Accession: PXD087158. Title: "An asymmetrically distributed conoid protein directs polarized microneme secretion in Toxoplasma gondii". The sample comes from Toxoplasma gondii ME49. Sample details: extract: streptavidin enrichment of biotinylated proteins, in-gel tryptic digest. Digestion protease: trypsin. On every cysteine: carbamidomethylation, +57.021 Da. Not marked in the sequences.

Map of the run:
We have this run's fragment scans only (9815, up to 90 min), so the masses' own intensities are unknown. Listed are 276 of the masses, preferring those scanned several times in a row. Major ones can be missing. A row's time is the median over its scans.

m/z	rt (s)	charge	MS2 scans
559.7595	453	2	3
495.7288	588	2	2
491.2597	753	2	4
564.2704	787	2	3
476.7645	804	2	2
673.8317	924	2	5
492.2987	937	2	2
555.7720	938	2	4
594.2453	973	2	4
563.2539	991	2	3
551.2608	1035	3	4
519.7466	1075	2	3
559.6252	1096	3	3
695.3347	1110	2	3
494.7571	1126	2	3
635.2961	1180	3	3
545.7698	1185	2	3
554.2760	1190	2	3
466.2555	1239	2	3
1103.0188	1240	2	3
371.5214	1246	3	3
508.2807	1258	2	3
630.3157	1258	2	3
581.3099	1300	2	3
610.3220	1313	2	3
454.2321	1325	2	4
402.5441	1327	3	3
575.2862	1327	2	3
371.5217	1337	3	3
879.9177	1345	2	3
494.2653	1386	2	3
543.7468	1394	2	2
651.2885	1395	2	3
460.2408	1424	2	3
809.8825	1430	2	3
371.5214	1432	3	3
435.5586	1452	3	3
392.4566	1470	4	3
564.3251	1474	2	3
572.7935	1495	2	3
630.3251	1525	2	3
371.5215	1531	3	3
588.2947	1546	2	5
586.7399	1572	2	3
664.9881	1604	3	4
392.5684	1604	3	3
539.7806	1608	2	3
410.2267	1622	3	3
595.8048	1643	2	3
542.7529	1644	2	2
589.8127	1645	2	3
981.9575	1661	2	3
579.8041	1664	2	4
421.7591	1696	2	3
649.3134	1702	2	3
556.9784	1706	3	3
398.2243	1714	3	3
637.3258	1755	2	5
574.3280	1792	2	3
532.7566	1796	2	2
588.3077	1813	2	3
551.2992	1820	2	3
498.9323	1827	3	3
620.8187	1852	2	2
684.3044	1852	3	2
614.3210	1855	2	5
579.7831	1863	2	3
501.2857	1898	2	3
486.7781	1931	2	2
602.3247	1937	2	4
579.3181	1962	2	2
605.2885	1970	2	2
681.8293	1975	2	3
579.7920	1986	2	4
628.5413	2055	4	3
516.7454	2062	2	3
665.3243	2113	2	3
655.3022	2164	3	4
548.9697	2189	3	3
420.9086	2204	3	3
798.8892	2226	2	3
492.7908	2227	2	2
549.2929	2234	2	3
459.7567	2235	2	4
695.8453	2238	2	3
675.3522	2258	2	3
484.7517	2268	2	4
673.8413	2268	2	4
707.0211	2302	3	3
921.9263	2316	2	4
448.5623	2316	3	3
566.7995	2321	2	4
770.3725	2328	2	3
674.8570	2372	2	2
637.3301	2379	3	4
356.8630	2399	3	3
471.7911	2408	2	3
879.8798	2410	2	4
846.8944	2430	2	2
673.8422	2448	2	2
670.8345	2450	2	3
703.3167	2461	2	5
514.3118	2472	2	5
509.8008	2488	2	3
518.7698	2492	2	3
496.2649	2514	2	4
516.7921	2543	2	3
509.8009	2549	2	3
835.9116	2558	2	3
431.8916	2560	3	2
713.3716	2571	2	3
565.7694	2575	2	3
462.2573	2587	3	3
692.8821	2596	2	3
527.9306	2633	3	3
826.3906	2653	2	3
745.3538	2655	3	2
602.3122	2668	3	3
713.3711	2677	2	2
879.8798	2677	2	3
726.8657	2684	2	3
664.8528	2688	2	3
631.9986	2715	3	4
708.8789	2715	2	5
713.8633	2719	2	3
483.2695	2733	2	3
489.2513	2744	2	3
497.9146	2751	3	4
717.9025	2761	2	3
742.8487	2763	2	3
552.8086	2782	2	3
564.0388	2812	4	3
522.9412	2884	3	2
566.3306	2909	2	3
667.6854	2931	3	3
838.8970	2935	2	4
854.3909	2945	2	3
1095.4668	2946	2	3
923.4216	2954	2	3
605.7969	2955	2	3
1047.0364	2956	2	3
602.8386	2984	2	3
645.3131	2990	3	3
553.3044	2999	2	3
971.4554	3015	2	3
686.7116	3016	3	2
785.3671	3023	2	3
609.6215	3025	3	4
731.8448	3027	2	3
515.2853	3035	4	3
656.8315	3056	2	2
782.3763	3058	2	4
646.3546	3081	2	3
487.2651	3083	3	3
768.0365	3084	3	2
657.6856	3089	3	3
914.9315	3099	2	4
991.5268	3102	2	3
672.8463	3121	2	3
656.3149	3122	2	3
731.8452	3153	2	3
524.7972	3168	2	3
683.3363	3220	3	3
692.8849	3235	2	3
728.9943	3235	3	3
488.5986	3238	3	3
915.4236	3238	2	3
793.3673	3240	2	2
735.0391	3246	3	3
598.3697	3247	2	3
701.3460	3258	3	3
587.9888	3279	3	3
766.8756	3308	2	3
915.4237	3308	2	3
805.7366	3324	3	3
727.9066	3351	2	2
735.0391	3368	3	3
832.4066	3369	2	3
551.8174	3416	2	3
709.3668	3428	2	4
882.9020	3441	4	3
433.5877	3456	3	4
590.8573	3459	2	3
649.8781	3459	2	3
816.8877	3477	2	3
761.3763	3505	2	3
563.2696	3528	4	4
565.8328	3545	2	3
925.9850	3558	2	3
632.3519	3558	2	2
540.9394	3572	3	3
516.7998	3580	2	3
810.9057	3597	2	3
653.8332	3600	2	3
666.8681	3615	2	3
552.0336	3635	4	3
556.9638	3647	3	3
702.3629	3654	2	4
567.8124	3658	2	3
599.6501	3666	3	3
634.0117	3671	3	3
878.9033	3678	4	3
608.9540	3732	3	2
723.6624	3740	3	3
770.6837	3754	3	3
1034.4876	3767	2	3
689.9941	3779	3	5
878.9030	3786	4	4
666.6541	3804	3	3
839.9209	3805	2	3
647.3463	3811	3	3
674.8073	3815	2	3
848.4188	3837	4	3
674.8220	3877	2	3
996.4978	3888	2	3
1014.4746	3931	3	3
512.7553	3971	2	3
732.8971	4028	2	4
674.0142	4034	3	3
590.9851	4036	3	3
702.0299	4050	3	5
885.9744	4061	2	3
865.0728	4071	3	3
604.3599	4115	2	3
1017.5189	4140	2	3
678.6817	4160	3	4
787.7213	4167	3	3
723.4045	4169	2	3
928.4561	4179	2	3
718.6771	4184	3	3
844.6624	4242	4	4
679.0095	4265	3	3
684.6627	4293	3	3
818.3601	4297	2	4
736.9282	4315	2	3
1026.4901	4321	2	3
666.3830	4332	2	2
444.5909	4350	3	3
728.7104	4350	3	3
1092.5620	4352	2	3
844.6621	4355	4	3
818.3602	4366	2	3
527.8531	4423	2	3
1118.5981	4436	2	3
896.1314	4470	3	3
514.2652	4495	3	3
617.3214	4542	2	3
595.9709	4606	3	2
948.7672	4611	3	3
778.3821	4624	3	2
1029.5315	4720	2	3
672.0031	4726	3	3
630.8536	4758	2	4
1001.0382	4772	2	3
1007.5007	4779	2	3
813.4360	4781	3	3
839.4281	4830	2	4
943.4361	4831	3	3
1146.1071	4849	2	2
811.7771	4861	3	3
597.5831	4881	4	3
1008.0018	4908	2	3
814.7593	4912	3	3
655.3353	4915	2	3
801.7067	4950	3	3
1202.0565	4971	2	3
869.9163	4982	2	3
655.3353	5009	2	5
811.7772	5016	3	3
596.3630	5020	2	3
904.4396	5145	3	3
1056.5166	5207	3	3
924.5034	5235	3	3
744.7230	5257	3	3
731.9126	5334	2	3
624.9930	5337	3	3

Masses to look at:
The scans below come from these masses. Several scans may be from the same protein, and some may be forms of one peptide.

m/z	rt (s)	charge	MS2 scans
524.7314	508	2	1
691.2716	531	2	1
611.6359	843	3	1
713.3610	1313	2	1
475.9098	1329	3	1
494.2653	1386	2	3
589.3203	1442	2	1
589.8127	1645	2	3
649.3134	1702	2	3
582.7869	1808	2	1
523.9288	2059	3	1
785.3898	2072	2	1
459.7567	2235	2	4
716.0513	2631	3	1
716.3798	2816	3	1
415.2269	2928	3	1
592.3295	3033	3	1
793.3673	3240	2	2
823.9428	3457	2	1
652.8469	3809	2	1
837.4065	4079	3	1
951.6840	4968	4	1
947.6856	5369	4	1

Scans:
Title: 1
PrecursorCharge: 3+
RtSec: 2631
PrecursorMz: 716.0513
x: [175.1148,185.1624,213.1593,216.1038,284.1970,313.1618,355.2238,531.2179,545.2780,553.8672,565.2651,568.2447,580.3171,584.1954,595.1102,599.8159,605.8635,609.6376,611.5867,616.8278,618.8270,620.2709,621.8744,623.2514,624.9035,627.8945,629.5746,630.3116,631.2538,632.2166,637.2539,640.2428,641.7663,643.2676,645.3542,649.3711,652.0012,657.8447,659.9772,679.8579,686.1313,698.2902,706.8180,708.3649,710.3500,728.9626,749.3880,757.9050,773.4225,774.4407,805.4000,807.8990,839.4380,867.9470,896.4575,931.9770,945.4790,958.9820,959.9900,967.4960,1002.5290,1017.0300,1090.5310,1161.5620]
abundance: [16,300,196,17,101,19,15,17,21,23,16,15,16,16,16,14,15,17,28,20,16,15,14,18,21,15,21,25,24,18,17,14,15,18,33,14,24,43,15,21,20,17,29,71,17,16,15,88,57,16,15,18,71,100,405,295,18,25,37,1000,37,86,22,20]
Sequence: IVAAGGYVTNGRVDGNLNLSR (almost certain, 99%)
Source protein: protein-serine/threonine phosphatase (TGME49_232340, S8F5Y7)
Peak assignments:
- 967.4960: y19++
- 896.4575: y17++
- 185.1624: a2+
- 931.9770: y18++
- 213.1593: b2+
- 284.1970: b3+
- 867.9470: y16++
- 757.9050: y14++
- 1017.0300: y20++
- 839.4380: y15++
- 708.3649: y13++
- 773.4225: y7+
- 657.8447: y12++
- 958.9820: y19-NH3++
- 580.3171: b12++
- 749.3880: y14-NH3++

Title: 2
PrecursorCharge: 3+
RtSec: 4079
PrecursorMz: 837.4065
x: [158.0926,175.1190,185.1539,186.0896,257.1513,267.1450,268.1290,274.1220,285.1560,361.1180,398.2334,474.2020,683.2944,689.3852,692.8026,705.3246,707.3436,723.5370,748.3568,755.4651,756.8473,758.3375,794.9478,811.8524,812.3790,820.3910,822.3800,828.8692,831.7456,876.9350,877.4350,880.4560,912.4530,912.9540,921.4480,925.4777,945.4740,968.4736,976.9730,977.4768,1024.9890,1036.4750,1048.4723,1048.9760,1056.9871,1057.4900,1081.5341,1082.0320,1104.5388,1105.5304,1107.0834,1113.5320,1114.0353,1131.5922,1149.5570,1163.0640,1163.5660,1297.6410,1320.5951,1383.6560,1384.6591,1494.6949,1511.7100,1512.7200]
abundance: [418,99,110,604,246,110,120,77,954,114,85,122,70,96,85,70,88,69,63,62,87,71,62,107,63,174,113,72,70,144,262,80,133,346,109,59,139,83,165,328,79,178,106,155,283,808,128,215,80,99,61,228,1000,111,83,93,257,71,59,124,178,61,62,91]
Sequence: NAVLCEALQQSFLDVDEQM[+15.9949]KR (almost certain, 99%)
Source protein: protein-serine/threonine phosphatase (TGME49_232340, S8F5Y7)
Peak assignments:
- 285.1560: b3+
- 186.0896: b2+
- 158.0926: a2+
- 977.4768: y16++ iso1
- 1056.9871: y17++
- 877.4350: y14++ iso1
- 1113.5320: y18++
- 1082.0320: y18-CH4SO++ iso1
- 1036.4750: y8+
- 1384.6591: y11+ iso1
- 820.3910: y13++
- 976.9730: y16++
- 1048.9760: y17-NH3++ iso1
- 876.9350: y14++
- 912.4530: y15++
- 1081.5341: y18-CH4SO++
- 1383.6560: y11+
- 474.2020: internal-LCEA
- 268.1290: b3-NH3+
- 361.1180: internal-CEA
- 822.3800: y6+
- 267.1450: b3-H2O+
- 921.4480: y7+
- 1048.4723: y17-NH3++
- 175.1190: y1+
- 1163.0640: y19++
- 1512.7200: y12+ iso1
- 707.3436: y5+
- 1149.5570: y9+
- 880.4560: y15-CH4SO++
- 1024.9890: y17-CH4SO++
- 274.1220: internal-LC
- 1511.7100: y12+
- 1494.6949: y12-NH3+

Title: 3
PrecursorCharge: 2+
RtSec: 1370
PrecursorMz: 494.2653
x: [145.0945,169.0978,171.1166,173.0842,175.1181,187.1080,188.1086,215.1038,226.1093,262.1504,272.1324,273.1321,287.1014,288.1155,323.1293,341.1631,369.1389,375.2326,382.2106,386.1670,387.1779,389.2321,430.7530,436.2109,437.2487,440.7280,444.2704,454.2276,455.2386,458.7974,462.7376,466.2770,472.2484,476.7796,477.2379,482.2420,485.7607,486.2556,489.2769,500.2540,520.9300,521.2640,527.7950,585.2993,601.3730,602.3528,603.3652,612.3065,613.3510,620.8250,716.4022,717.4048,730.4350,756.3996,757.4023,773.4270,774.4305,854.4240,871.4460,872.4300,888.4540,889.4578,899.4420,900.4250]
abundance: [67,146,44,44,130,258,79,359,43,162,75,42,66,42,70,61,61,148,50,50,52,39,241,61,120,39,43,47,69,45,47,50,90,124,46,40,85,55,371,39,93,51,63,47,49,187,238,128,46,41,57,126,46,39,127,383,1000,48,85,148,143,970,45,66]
Sequence: VDGNLNLSR (almost certain, 99%)
Source protein: protein-serine/threonine phosphatase (TGME49_232340, S8F5Y7)
Peak assignments:
- 773.4270: y7+
- 489.2769: y4+
- 215.1038: b2+
- 187.1080: a2+
- 602.3528: y5+
- 262.1504: y2+
- 375.2326: y3+
- 888.4540: y8+
- 175.1181: y1+
- 472.2484: y4-NH3+
- 436.2109: y8-NH3++
- 369.1389: b4-NH3+
- 716.4022: y6+
- 386.1670: b4+
- 756.3996: y7-NH3+

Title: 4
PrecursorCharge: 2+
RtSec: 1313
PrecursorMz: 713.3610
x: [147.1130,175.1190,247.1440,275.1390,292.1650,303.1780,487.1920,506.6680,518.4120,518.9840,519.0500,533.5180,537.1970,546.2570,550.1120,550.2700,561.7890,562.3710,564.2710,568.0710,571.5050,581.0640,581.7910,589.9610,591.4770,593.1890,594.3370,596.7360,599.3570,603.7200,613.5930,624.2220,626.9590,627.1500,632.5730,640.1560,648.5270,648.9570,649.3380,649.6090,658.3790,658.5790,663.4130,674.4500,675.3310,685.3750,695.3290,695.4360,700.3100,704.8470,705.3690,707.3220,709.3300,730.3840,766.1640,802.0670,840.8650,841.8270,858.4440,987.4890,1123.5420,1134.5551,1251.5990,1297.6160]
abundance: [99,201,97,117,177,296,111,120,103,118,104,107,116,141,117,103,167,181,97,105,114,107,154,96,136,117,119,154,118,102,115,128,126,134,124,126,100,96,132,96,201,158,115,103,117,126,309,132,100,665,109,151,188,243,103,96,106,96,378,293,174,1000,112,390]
Sequence: KYFEQGQLEQR (almost certain, 99%)
Source protein: protein-serine/threonine phosphatase (TGME49_232340, S8F5Y7)
Peak assignments:
- 1134.5551: y9+
- 704.8470: p-NH3++
- 1297.6160: y10+
- 858.4440: y7+
- 303.1780: y2+
- 987.4890: y8+
- 730.3840: y6+
- 175.1190: y1+
- 292.1650: b2+
- 1123.5420: b9+
- 275.1390: b2-NH3+
- 1251.5990: b10+
- 550.2700: b4-H2O+

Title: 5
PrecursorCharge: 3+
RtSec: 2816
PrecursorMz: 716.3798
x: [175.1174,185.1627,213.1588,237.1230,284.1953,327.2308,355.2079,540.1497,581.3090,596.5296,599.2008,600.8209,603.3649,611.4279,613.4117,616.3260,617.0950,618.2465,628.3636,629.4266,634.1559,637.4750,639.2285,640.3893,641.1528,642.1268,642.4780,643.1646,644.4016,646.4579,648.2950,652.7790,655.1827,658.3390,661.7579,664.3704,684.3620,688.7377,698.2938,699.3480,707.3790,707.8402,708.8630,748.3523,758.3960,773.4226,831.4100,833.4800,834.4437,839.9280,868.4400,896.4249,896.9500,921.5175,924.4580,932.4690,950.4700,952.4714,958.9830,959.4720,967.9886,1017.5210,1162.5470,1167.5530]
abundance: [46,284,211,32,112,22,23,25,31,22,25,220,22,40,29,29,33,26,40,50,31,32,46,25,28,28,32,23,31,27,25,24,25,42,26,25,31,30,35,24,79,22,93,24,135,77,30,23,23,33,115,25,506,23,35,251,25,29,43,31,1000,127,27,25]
Compared with scan 1, this peptide measures about 0.99 Da heavier. Shared peaks include scan 1's b2+, b3+ and y7+. Moved by the same mass, divided by the ion's charge: that scan's y12++ to 658.3390, y13++ to 708.8630, y14++ to 758.3960, y15++ to 839.9280, y16++ to 868.4400.
Sequence: IVAAGGYVTN[+0.9840]GRVDGNLNLSR (almost certain, 98%)
Source protein: protein-serine/threonine phosphatase (TGME49_232340, S8F5Y7)
Peak assignments:
- 967.9886: y19++
- 896.9500: y17++
- 185.1627: a2+
- 932.4690: y18++
- 600.8209: y11++
- 213.1588: b2+
- 758.3960: y14++
- 1017.5210: y20++
- 868.4400: y16++
- 284.1953: b3+
- 708.8630: y13++
- 773.4226: y7+
- 175.1174: y1+
- 958.9830: y19-H2O++
- 658.3390: y12++
- 839.9280: y15++
- 959.4720: y19-NH3++
- 831.4100: y15-NH3++

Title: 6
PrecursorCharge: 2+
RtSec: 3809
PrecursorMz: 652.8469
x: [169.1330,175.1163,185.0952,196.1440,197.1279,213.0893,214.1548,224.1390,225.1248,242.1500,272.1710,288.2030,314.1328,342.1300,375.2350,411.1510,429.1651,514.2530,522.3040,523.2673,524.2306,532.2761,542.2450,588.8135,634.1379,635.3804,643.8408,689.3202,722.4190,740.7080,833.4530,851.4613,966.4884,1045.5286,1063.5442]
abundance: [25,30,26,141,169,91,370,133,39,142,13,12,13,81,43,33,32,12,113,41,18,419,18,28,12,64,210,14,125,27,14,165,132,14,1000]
Sequence: QLPDESIFSLR (almost certain, 99%)
Source protein: protein-serine/threonine phosphatase (TGME49_232340, S8F5Y7)
Peak assignments:
- 1063.5442: y9+
- 532.2761: y9++
- 214.1548: a2+
- 643.8408: p-H2O++
- 851.4613: y7+
- 242.1500: b2+
- 224.1390: b2-H2O+
- 966.4884: y8+
- 722.4190: y6+
- 522.3040: y4+
- 342.1300: internal-PDE
- 375.2350: y3+
- 523.2673: y9-H2O++
- 225.1248: b2-NH3+
- 175.1163: y1+
- 588.8135: y10++
- 542.2450: internal-PDESI
- 833.4530: y7-H2O+
- 1045.5286: y9-H2O+
- 288.2030: y2+

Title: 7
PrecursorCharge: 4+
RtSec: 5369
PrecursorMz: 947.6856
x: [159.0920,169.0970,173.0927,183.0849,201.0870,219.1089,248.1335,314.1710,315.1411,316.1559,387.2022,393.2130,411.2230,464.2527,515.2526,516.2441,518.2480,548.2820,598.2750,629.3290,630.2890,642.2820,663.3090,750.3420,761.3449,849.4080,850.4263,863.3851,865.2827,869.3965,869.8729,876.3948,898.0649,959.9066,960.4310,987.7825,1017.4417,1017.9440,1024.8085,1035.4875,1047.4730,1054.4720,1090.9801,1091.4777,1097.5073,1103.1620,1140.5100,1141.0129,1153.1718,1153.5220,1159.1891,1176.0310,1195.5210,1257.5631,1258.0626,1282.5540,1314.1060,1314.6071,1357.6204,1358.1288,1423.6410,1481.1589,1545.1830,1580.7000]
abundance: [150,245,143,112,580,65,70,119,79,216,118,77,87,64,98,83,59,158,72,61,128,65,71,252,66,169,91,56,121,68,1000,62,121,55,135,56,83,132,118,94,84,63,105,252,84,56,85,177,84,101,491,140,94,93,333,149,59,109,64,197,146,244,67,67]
Sequence: EALPAFAQDMSLYAVFDGHASNAVSCWVSDHYTK (almost certain, 99%)
Source protein: protein-serine/threonine phosphatase (TGME49_232340, S8F5Y7)
Peak assignments:
- 201.0870: b2+
- 1091.4777: y19++ iso1
- 750.3420: y6+
- 1358.1288: y24++ iso1
- 1141.0129: y20++ iso1
- 849.4080: y7+
- 548.2820: y4+
- 159.0920: Imm-W
- 1282.5540: y10+
- 173.0927: a2+
- 1176.0310: y21++
- 1017.9440: y18++ iso1
- 630.2890: internal-PAFAQD
- 314.1710: b3+
- 387.2022: internal-PAFA
- 1314.6071: y23++ iso1
- 1090.9801: y19++
- 1035.4875: y8+
- 1195.5210: y9+
- 1257.5631: y22++
- 411.2230: b4+
- 1140.5100: y20++
- 1017.4417: y18++
- 393.2130: b4-H2O+
- 663.3090: y5+
- 869.3965: y31++++
- 1357.6204: y24++
- 464.2527: b5-H2O+
- 629.3290: b6+
- 1314.1060: y23++
- 518.2480: y8++

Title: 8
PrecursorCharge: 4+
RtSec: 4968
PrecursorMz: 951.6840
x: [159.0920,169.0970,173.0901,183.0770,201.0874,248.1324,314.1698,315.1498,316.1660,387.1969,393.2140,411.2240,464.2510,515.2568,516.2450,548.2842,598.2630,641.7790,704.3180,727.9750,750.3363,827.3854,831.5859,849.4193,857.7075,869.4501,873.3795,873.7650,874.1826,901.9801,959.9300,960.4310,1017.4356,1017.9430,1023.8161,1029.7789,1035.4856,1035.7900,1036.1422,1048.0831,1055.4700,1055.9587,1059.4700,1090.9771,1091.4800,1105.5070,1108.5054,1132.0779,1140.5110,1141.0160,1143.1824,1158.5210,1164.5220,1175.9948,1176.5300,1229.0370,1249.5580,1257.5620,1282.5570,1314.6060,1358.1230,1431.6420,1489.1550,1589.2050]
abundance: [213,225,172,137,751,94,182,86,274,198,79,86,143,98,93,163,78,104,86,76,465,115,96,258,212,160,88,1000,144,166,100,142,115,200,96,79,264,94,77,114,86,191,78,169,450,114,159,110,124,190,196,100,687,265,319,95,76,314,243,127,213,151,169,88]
Against scan 7, the neutral mass is about 15.99 Da heavier. The peaks in common include that scan's y6+, y7+, y8+, y10+, y18++, y19++, y20++ and y22++.
Sequence: EALPAFAQDM[+15.9949]SLYAVFDGHASNAVSCWVSDHYTK (highly likely, 90%)
Source protein: protein-serine/threonine phosphatase (TGME49_232340, S8F5Y7)
Peak assignments:
- 201.0874: b2+
- 750.3363: y6+
- 1176.5300: b22++
- 1257.5620: y22++
- 316.1660: internal-PAF
- 1035.4856: y8+
- 849.4193: y7+
- 1282.5570: y10+
- 159.0920: Imm-W
- 1017.9430: y18++ iso1
- 1141.0160: y20++ iso1
- 314.1698: b3+
- 173.0901: a2+
- 1090.9771: y19++
- 548.2842: y4+
- 464.2510: b5-H2O+
- 960.4310: y17++ iso1
- 183.0770: b2-H2O+
- 1140.5110: y20++
- 1017.4356: y18++
- 641.7790: y10++
- 959.9300: y17++
- 411.2240: b4+
- 393.2140: b4-H2O+
- 598.2630: y9++

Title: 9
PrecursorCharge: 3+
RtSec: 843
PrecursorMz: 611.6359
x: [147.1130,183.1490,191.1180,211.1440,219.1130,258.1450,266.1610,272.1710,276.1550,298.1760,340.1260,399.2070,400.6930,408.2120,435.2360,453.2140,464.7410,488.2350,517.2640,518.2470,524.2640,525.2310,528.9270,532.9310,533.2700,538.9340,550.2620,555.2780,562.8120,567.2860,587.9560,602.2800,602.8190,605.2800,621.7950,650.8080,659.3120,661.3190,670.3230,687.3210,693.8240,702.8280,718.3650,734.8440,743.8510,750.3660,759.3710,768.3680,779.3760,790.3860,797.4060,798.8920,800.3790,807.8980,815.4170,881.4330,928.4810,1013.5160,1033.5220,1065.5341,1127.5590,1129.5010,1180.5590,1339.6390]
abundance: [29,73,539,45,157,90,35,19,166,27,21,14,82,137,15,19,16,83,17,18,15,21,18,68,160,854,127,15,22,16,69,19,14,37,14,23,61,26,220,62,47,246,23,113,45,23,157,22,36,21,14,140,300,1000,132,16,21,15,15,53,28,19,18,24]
Sequence: AFPLSHDHKPTNPDEK (almost certain, 99%)
Source protein: protein-serine/threonine phosphatase (TGME49_232340, S8F5Y7)
Peak assignments:
- 807.8980: y14++
- 538.9340: y14+++
- 191.1180: a2+
- 800.3790: y7+
- 702.8280: y12++
- 276.1550: y2+
- 533.2700: y9++
- 219.1130: b2+
- 759.3710: y13++
- 798.8920: y14-H2O++
- 550.2620: internal-PLSHD
- 258.1450: y2-H2O+
- 488.2350: y4+
- 400.6930: y7++
- 183.1490: internal-PL-CO
- 587.9560: y15+++
- 687.3210: internal-PLSHDH
- 659.3120: y11++
- 1065.5341: y9+
- 693.8240: y12-H2O++
- 211.1440: internal-PL
- 779.3760: b14++
- 266.1610: internal-HK
- 147.1130: y1+
- 298.1760: internal-PLS
- 768.3680: b7+
- 525.2310: internal-PTNPD
- 340.1260: internal-SHD
- 928.4810: y8+
- 602.2800: y5+
- 453.2140: b8++
- 1180.5590: y10+
- 518.2470: internal-HDHK
- 517.2640: b9++
- 464.7410: y8++
- 881.4330: y15++
- 524.2640: y9-H2O++
- 435.2360: internal-PLSH
- 1033.5220: b9+

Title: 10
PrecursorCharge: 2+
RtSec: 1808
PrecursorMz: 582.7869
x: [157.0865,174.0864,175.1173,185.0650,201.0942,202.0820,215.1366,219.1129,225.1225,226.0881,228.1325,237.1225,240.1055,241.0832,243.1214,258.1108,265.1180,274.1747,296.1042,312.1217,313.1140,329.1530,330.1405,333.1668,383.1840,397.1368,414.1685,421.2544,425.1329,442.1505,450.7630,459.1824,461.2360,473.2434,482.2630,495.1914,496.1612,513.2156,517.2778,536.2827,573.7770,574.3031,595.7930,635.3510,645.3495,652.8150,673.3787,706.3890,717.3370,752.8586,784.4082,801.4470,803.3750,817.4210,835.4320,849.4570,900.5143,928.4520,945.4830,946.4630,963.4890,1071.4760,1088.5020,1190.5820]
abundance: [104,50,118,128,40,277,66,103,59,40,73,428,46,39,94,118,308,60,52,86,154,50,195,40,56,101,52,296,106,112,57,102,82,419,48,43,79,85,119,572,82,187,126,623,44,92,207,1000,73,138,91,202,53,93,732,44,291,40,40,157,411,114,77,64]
Sequence: SNQEAVDFVR (almost certain, 99%)
Source protein: protein-serine/threonine phosphatase (TGME49_232340, S8F5Y7)
Peak assignments:
- 706.3890: y6+
- 835.4320: y7+
- 635.3510: y5+
- 536.2827: y4+
- 473.2434: y8-H2O++
- 963.4890: y8+
- 421.2544: y3+
- 202.0820: b2+
- 330.1405: b3+
- 946.4630: y8-NH3+
- 313.1140: b3-NH3+
- 175.1173: y1+
- 459.1824: b4+
- 817.4210: y7-H2O+
- 461.2360: internal-VDFV
- 573.7770: p-H2O++
- 174.0864: a2+
- 945.4830: y8-H2O+

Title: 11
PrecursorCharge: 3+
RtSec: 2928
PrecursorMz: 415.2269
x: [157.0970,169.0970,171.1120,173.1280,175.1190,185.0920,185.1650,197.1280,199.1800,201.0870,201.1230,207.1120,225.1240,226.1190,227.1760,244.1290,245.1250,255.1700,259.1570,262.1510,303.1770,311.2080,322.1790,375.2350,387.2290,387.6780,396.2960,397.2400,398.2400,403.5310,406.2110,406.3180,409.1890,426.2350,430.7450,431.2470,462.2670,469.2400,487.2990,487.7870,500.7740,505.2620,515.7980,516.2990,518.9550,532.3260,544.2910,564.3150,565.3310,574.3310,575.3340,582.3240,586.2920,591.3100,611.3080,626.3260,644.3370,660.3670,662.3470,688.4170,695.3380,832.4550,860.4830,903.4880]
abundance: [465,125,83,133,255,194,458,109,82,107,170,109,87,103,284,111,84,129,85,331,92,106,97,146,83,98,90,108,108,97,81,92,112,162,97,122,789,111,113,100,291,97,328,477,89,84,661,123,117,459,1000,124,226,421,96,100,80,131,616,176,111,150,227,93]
Sequence: GVSPAGLAESLSR (almost certain, 99%)
Source protein: protein-serine/threonine phosphatase (TGME49_232340, S8F5Y7)
Peak assignments:
- 462.2670: y4+
- 544.2910: y11++
- 662.3470: y6+
- 157.0970: b2+
- 591.3100: y5+
- 262.1510: y2+
- 500.7740: y10++
- 175.1190: y1+
- 832.4550: y8+
- 375.2350: y3+
- 582.3240: b7+
- 564.3150: b7-H2O+
- 469.2400: b6+
- 244.1290: b3+
- 226.1190: b3-H2O+
- 903.4880: y9+
- 245.1250: y2-NH3+
- 644.3370: y6-H2O+

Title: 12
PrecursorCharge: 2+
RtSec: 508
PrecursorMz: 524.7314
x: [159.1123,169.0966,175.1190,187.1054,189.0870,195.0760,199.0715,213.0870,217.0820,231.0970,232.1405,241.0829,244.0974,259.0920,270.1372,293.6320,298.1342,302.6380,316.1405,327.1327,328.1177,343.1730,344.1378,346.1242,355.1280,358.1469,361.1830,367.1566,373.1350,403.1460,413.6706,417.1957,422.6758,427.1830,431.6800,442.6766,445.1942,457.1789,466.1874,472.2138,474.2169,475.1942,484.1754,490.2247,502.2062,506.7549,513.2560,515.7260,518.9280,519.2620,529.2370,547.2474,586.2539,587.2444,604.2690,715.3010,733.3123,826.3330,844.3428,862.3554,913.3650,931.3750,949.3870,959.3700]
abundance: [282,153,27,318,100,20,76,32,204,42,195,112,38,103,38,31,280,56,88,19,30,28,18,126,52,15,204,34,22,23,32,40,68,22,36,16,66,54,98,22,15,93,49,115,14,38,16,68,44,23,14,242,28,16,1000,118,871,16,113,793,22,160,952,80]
Sequence: VSEEGGEEGR (almost certain, 99%)
Source protein: protein-serine/threonine phosphatase (TGME49_232340, S8F5Y7)
Peak assignments:
- 604.2690: y6+
- 949.3870: y9+
- 733.3123: y7+
- 862.3554: y8+
- 187.1054: b2+
- 159.1123: a2+
- 547.2474: y5+
- 217.0820: internal-SE
- 361.1830: y3+
- 232.1405: y2+
- 931.3750: y9-H2O+
- 169.0966: b2-H2O+
- 346.1242: internal-SEE
- 715.3010: y7-H2O+
- 490.2247: y4+
- 844.3428: y8-H2O+
- 241.0829: internal-EE-H2O
- 259.0920: internal-EE
- 189.0870: internal-SE-CO
- 466.1874: y9-H2O++
- 475.1942: y9++
- 199.0715: internal-SE-H2O
- 515.7260: p-H2O++
- 422.6758: y8-H2O++
- 445.1942: b4+
- 302.6380: y6++
- 231.0970: internal-EE-CO
- 417.1957: a4+
- 431.6800: y8++
- 367.1566: y7++
- 293.6320: y6-H2O++
- 343.1730: y3-H2O+
- 586.2539: y6-H2O+
- 175.1190: y1+
- 403.1460: internal-SEEG
- 472.2138: y4-H2O+
- 427.1830: b4-H2O+
- 373.1350: internal-EEGG
- 587.2444: y6-NH3+
- 529.2370: y5-H2O+

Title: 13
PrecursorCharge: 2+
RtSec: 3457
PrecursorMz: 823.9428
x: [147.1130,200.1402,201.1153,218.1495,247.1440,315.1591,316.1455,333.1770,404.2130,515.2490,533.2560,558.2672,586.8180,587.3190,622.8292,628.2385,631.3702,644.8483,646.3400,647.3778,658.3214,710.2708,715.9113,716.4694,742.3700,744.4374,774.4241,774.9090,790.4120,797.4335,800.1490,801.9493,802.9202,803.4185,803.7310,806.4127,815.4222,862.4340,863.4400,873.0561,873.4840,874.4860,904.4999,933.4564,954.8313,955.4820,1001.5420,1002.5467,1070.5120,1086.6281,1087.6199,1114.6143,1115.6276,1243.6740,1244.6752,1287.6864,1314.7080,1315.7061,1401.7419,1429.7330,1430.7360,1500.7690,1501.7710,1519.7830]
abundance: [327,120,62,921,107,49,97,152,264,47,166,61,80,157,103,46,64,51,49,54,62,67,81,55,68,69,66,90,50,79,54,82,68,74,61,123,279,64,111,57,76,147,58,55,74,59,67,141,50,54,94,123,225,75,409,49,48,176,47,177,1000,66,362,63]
Sequence: VFLDRLEQIEADAK (almost certain, 99%)
Source protein: protein-serine/threonine phosphatase (TGME49_232340, S8F5Y7)
Peak assignments:
- 218.1495: y2+
- 147.1130: y1+
- 815.4222: p-NH3++
- 404.2130: y4+
- 1429.7330: b12+
- 533.2560: y5+
- 333.1770: y3+
- 200.1402: y2-H2O+
- 247.1440: b2+
- 586.8180: y10++
- 873.4840: b7+
- 1243.6740: b10+
- 744.4374: b6+
- 742.3700: b13-NH3++
- 1001.5420: b8+
- 1500.7690: b13+
- 646.3400: y6+
- 1314.7080: b11+
- 1401.7419: a12+
- 515.2490: y5-H2O+

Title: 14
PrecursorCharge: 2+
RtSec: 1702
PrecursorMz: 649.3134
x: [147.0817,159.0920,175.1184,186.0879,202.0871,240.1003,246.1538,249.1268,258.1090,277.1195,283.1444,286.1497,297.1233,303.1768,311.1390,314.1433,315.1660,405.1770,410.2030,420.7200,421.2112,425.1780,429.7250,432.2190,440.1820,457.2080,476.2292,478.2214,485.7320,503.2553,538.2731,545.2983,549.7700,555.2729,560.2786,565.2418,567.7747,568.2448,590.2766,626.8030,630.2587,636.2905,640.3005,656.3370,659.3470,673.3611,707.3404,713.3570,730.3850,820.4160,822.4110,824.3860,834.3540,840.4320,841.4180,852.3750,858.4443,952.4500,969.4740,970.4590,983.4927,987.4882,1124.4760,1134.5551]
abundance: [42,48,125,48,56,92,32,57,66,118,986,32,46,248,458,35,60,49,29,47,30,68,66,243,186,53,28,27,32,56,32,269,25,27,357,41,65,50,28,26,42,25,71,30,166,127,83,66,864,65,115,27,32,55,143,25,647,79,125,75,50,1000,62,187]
Relative to scan 4, this peptide measures about 128.10 Da lighter. Shared peaks include scan 4's y1+, y2+, y6+, y7+, y8+ and y9+.
Sequence: YFEQGQLEQR (almost certain, 99%)
Source protein: protein-serine/threonine phosphatase (TGME49_232340, S8F5Y7)
Peak assignments:
- 987.4882: y8+
- 283.1444: a2+
- 730.3850: y6+
- 858.4443: y7+
- 311.1390: b2+
- 545.2983: y4+
- 303.1768: y2+
- 432.2190: y3+
- 1134.5551: y9+
- 440.1820: b3+
- 841.4180: y7-NH3+
- 673.3611: y5+
- 175.1184: y1+
- 969.4740: y8-H2O+
- 277.1195: internal-FE
- 240.1003: internal-EQ-H2O
- 970.4590: y8-NH3+
- 640.3005: p-H2O++
- 258.1090: internal-EQ
- 713.3570: y6-NH3+
- 429.7250: y7++
- 567.7747: y9++
- 840.4320: y7-H2O+
- 568.2448: b4+
- 405.1770: internal-FEQ
- 186.0879: internal-QG
- 420.7200: y7-H2O++
- 314.1433: internal-QGQ
- 485.7320: y8-NH3++
- 286.1497: y2-NH3+
- 656.3370: y5-NH3+
- 421.2112: y7-NH3++

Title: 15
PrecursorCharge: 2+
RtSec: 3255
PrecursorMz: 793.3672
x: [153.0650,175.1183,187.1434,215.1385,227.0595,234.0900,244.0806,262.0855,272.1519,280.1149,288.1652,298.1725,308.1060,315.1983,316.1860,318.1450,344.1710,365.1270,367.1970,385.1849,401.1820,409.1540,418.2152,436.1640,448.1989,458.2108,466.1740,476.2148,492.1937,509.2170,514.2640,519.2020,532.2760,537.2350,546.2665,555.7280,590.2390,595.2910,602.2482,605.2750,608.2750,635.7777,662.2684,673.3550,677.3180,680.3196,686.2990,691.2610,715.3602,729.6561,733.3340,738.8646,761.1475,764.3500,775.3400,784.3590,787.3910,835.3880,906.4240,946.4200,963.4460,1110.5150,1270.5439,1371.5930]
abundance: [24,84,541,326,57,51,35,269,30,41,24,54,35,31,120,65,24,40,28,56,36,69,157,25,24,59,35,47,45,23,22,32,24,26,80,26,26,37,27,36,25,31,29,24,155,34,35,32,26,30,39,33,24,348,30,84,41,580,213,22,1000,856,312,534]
Sequence: TITCFGAASMQGWR (almost certain, 99%)
Source protein: protein-serine/threonine phosphatase (TGME49_232340, S8F5Y7)
Peak assignments:
- 963.4460: y9+
- 1110.5150: y10+
- 835.3880: y7+
- 187.1434: a2+
- 1371.5930: y12+
- 764.3500: y6+
- 215.1385: b2+
- 1270.5439: y11+
- 262.0855: internal-TC
- 906.4240: y8+
- 418.2152: y3+
- 677.3180: y5+
- 316.1860: b3+
- 175.1183: y1+
- 784.3590: p-H2O++
- 409.1540: internal-TCF
- 458.2108: b4-H2O+
- 298.1725: b3-H2O+
- 234.0900: internal-TC-CO
- 476.2148: b4+
- 365.1270: internal-CFG
- 733.3340: b7-H2O+
- 605.2750: b5-H2O+
- 308.1060: internal-CF
- 686.2990: y12++
- 466.1740: internal-TCFG
- 635.7777: y11++
- 436.1640: internal-CFGA
- 344.1710: y2-NH3+
- 946.4200: y9-NH3+

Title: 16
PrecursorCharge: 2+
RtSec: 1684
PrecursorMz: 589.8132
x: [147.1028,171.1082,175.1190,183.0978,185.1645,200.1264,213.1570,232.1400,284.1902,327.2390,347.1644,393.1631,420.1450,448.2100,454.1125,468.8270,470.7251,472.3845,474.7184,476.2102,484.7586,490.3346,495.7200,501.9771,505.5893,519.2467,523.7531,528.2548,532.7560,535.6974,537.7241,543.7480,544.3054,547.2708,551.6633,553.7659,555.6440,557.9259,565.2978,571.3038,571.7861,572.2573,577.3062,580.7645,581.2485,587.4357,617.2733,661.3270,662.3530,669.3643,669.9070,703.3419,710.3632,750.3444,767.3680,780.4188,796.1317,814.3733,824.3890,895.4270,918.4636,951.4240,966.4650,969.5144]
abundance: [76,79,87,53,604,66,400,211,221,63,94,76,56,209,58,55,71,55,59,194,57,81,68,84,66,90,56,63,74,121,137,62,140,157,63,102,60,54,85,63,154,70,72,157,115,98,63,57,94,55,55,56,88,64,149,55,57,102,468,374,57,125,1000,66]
Sequence: IVAAGGYVTN[+0.9840]GR (almost certain, 98%)
Source protein: protein-serine/threonine phosphatase (TGME49_232340, S8F5Y7)
Peak assignments:
- 966.4650: y10+
- 185.1645: a2+
- 824.3890: y8+
- 213.1570: b2+
- 895.4270: y9+
- 232.1400: y2+
- 448.2100: y4+
- 767.3680: y7+
- 347.1644: y3+
- 175.1190: y1+
- 750.3444: y7-NH3+

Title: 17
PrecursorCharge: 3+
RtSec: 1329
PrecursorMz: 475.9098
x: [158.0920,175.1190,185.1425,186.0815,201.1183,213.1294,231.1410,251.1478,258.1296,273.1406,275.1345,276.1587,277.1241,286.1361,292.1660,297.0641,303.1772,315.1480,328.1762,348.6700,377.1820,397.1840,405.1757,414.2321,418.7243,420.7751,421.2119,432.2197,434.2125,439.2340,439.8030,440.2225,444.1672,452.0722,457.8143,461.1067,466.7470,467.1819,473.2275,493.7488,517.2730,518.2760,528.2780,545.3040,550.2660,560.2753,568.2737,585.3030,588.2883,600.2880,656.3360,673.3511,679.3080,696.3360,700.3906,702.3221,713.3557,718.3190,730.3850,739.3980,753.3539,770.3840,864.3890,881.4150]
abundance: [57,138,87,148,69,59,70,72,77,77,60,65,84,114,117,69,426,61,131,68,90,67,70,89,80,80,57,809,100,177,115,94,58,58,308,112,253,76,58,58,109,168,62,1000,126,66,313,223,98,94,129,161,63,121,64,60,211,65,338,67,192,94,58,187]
The same neutral mass as scan 4, at another charge and at about the same time. The peaks in common include scan 4's b2+, y1+, y2+ and y6+.
Sequence: KYFEQGQLEQR (almost certain, 99%)
Source protein: protein-serine/threonine phosphatase (TGME49_232340, S8F5Y7)
Peak assignments:
- 545.3040: y4+
- 432.2197: y3+
- 303.1772: y2+
- 730.3850: y6+
- 568.2737: b4+
- 713.3557: y6-NH3+
- 753.3539: b6+
- 881.4150: b7+
- 439.2340: b3+
- 175.1190: y1+
- 328.1762: y5-H2O++
- 656.3360: y5-NH3+
- 550.2660: b4-H2O+
- 696.3360: b5+
- 292.1660: b2+
- 377.1820: b6++
- 405.1757: internal-FEQ
- 348.6700: b5++
- 679.3080: b5-NH3+
- 528.2780: y4-NH3+
- 864.3890: b7-NH3+
- 421.2119: y7-NH3++
- 158.0920: y1-NH3+

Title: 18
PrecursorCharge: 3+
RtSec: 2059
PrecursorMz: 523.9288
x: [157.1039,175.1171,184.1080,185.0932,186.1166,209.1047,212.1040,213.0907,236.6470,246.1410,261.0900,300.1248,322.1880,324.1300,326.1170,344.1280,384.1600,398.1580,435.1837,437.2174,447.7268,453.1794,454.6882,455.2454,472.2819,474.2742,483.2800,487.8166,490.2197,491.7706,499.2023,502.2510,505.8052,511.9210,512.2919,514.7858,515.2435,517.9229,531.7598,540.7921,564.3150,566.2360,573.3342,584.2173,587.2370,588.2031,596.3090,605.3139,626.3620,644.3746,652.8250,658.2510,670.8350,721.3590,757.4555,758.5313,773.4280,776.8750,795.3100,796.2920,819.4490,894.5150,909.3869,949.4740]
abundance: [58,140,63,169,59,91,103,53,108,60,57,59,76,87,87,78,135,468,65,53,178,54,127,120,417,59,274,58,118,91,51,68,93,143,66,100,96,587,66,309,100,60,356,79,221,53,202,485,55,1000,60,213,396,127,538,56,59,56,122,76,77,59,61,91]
Sequence: QTMEDAHIATPSLR (almost certain, 99%)
Source protein: protein-serine/threonine phosphatase (TGME49_232340, S8F5Y7)
Peak assignments:
- 644.3746: y6+
- 517.9229: p-H2O+++
- 757.4555: y7+
- 605.3139: y11++
- 398.1580: b7-H2O++
- 472.2819: y4+
- 670.8350: y12++
- 573.3342: y5+
- 540.7921: y10++
- 483.2800: y9++
- 658.2510: b6-H2O+
- 596.3090: y11-H2O++
- 185.0932: internal-PS
- 175.1171: y1+
- 721.3590: y13++
- 795.3100: b7-H2O+
- 490.2197: b9-H2O++
- 236.6470: y4++
- 212.1040: b2-H2O+
- 209.1047: internal-AH
- 324.1300: internal-DAH
- 344.1280: b3-NH3+
- 322.1880: internal-AHI
- 796.2920: b7-NH3+
- 894.5150: y8+
- 474.2742: y9-H2O++
- 261.0900: internal-ME
- 626.3620: y6-H2O+

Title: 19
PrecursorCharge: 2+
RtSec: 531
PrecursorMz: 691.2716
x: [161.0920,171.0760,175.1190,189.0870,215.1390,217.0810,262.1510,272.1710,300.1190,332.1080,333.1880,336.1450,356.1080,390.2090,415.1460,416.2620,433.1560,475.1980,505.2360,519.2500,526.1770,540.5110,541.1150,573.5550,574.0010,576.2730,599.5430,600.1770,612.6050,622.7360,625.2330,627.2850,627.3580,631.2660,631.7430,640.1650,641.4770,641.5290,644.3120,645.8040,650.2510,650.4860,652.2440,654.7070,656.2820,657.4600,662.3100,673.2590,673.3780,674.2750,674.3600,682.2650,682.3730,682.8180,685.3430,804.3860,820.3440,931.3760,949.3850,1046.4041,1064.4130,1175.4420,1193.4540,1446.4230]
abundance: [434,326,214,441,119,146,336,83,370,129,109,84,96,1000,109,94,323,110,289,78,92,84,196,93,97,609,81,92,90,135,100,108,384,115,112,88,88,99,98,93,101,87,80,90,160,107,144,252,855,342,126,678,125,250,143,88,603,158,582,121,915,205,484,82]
Sequence: TSEDEEDGEGASR (almost certain, 99%)
Source protein: protein-serine/threonine phosphatase (TGME49_232340, S8F5Y7)
Peak assignments:
- 390.2090: y4+
- 1064.4130: y10+
- 682.2650: p-H2O++
- 576.2730: y6+
- 820.3440: y8+
- 949.3850: y9+
- 1193.4540: y11+
- 189.0870: b2+
- 161.0920: a2+
- 300.1190: b3-H2O+
- 674.2750: y7-NH3+
- 262.1510: y2+
- 171.0760: b2-H2O+
- 433.1560: b4+
- 175.1190: y1+
- 1175.4420: y11-H2O+
- 931.3760: y9-H2O+
- 217.0810: internal-SE
- 332.1080: internal-SED
- 1046.4041: y10-H2O+
- 631.7430: y12-H2O++
- 475.1980: y9++
- 415.1460: b4-H2O+
- 333.1880: y3+
- 519.2500: y5+

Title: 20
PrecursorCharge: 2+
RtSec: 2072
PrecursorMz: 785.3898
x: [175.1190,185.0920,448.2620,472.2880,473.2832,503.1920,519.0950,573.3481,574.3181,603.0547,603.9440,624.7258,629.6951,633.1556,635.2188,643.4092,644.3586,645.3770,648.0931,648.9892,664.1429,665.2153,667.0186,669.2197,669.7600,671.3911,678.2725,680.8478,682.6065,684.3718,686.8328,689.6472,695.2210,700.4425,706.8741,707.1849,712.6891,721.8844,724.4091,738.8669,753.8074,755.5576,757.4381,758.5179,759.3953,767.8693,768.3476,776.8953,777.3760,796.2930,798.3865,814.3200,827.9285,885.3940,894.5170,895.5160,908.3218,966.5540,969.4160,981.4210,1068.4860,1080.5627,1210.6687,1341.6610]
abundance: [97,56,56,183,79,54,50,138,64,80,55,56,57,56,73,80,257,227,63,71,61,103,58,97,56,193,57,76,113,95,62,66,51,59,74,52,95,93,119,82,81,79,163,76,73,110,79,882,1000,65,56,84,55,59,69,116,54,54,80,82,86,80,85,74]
The same neutral mass as scan 18, at another charge and at about the same time. Shared peaks include scan 18's y1+, y4+ and y8+.
Sequence: QTMEDAHIATPSLR (highly likely, 90%)
Source protein: protein-serine/threonine phosphatase (TGME49_232340, S8F5Y7)
Peak assignments:
- 472.2880: y4+
- 175.1190: y1+
- 1080.5627: y10+
- 894.5170: y8+
- 796.2930: b7-NH3+

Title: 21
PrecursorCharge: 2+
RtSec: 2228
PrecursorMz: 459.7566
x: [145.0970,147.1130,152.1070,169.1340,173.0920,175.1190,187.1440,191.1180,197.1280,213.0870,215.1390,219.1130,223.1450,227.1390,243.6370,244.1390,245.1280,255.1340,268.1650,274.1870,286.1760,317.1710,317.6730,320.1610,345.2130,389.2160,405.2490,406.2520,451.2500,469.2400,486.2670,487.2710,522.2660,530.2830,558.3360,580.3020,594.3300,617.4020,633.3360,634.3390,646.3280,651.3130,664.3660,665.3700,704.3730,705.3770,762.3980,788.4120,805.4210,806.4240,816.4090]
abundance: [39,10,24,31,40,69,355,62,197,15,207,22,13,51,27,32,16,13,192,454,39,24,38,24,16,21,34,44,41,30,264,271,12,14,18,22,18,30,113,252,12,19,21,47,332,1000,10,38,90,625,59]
Sequence: ITAFPDVR (almost certain, 99%)
Source protein: protein-serine/threonine phosphatase (TGME49_232340, S8F5Y7)
Peak assignments:
- 274.1870: y2+
- 187.1440: a2+
- 704.3730: y6+
- 486.2670: y4+
- 215.1390: b2+
- 197.1280: b2-H2O+
- 268.1650: b3-H2O+
- 633.3360: y5+
- 805.4210: y7+
- 175.1190: y1+
- 191.1180: internal-AF-CO
- 173.0920: internal-TA
- 145.0970: internal-TA-CO
- 286.1760: b3+
- 469.2400: y4-NH3+
- 243.6370: y4++
- 317.1710: y5++
- 320.1610: internal-TAF
- 219.1130: internal-AF
- 389.2160: y3+
- 245.1280: internal-FP
- 213.0870: internal-PD

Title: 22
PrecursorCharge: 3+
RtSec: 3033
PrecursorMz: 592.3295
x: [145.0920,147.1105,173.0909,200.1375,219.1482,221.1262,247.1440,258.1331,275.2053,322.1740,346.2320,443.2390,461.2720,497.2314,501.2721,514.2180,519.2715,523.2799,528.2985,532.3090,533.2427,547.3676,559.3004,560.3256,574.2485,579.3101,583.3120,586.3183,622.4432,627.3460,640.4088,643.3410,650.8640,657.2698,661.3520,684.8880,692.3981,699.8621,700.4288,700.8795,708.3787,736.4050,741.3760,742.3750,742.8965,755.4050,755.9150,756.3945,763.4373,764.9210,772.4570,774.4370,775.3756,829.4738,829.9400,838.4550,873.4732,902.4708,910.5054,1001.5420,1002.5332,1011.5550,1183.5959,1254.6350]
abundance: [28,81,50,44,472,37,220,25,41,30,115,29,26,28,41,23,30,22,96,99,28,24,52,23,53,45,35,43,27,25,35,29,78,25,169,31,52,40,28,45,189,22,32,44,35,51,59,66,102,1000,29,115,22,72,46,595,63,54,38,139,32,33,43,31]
Relative to scan 13, the neutral mass is about 128.10 Da heavier. Recurring here: scan 13's b2+, b8+ and y1+. Shifted by that mass, divided by the ion's charge: scan 13's y3+ to 461.2720 (y4+ here), y4+ to 532.3090 (y5+ here), y5+ to 661.3520 (y6+ here), y6+ to 774.4370 (y7+ here), y10++ to 650.8640 (y11++ here).
Sequence: VFLDRLEQIEADAKK (almost certain, 99%)
Source protein: protein-serine/threonine phosphatase (TGME49_232340, S8F5Y7)
Peak assignments:
- 764.9210: y13++
- 838.4550: y14++
- 219.1482: a2+
- 247.1440: b2+
- 708.3787: y12++
- 661.3520: y6+
- 1001.5420: b8+
- 774.4370: y7+
- 532.3090: y5+
- 147.1105: y1+
- 650.8640: y11++
- 755.9150: y13-H2O++
- 829.9400: y14-NH3++
- 200.1375: internal-AK
- 742.3750: b13-NH3++
- 501.2721: b8++
- 275.2053: y2+
- 699.8621: y12-NH3++
- 322.1740: y6-H2O++
- 643.3410: y6-H2O+
- 443.2390: y8-NH3++
- 461.2720: y4+

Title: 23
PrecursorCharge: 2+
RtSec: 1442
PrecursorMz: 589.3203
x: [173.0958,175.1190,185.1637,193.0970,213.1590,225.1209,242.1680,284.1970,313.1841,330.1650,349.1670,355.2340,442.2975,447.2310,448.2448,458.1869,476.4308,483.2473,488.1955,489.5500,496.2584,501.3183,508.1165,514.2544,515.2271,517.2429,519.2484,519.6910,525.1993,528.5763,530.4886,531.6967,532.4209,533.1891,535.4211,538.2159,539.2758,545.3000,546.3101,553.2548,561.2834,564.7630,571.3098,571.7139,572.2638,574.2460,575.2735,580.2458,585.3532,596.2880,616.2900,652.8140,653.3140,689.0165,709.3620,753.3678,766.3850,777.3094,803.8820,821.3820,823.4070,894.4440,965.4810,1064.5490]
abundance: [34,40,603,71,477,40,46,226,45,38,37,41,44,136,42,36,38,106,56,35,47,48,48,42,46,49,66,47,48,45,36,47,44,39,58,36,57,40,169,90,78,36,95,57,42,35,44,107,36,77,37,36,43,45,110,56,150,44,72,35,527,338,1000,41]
Against scan 16, this peptide measures about 0.99 Da lighter. Recurring here: that scan's b2+ and y1+. Moved by the same mass: that scan's y4+ to 447.2310, y7+ to 766.3850, y8+ to 823.4070, y9+ to 894.4440, y10+ to 965.4810.
Sequence: IVAAGGYVTNGR (almost certain, 99%)
Source protein: protein-serine/threonine phosphatase (TGME49_232340, S8F5Y7)
Peak assignments:
- 965.4810: y10+
- 185.1637: a2+
- 823.4070: y8+
- 213.1590: b2+
- 894.4440: y9+
- 284.1970: b3+
- 766.3850: y7+
- 447.2310: y4+
- 709.3620: y6+
- 483.2473: y10++
- 355.2340: b4+
- 1064.5490: y11+
- 175.1190: y1+

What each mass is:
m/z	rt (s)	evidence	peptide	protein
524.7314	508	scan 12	VSEEGGEEGR	protein-serine/threonine phosphatase (S8F5Y7)
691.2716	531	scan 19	TSEDEEDGEGASR	protein-serine/threonine phosphatase (S8F5Y7)
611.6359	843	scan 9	AFPLSHDHKPTNPDEK	protein-serine/threonine phosphatase (S8F5Y7)
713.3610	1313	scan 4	KYFEQGQLEQR	protein-serine/threonine phosphatase (S8F5Y7)
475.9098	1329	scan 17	KYFEQGQLEQR	protein-serine/threonine phosphatase (S8F5Y7)
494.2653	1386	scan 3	VDGNLNLSR	protein-serine/threonine phosphatase (S8F5Y7)
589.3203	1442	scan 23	IVAAGGYVTNGR	protein-serine/threonine phosphatase (S8F5Y7)
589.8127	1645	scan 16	IVAAGGYVTN[+0.9840]GR	protein-serine/threonine phosphatase (S8F5Y7)
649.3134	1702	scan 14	YFEQGQLEQR	protein-serine/threonine phosphatase (S8F5Y7)
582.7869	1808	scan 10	SNQEAVDFVR	protein-serine/threonine phosphatase (S8F5Y7)
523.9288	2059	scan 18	QTMEDAHIATPSLR	protein-serine/threonine phosphatase (S8F5Y7)
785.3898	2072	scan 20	QTMEDAHIATPSLR	protein-serine/threonine phosphatase (S8F5Y7)
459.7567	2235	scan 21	ITAFPDVR	protein-serine/threonine phosphatase (S8F5Y7)
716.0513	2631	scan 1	IVAAGGYVTNGRVDGNLNLSR	protein-serine/threonine phosphatase (S8F5Y7)
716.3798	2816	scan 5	IVAAGGYVTN[+0.9840]GRVDGNLNLSR	protein-serine/threonine phosphatase (S8F5Y7)
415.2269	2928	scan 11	GVSPAGLAESLSR	protein-serine/threonine phosphatase (S8F5Y7)
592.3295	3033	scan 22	VFLDRLEQIEADAKK	protein-serine/threonine phosphatase (S8F5Y7)
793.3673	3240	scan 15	TITCFGAASMQGWR	protein-serine/threonine phosphatase (S8F5Y7)
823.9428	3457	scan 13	VFLDRLEQIEADAK	protein-serine/threonine phosphatase (S8F5Y7)
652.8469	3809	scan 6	QLPDESIFSLR	protein-serine/threonine phosphatase (S8F5Y7)
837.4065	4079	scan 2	NAVLCEALQQSFLDVDEQM[+15.9949]KR	protein-serine/threonine phosphatase (S8F5Y7)
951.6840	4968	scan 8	EALPAFAQDM[+15.9949]SLYAVFDGHASNAVSCWVSDHYTK	protein-serine/threonine phosphatase (S8F5Y7)
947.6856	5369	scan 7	EALPAFAQDMSLYAVFDGHASNAVSCWVSDHYTK	protein-serine/threonine phosphatase (S8F5Y7)

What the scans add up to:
- Scans 1, 2, 3, 4, 5, 6, 7, 8, 9, 10, 11, 12, 13, 14, 15, 16, 17, 18, 19, 20, 21, 22 and 23: 18 peptides of protein-serine/threonine phosphatase (TGME49_232340, S8F5Y7). These scans cover residues 13-50, 73-166, 175-185, 218-230, 361-376, 379-399, 419-426 and 449-458 of its 546 residues.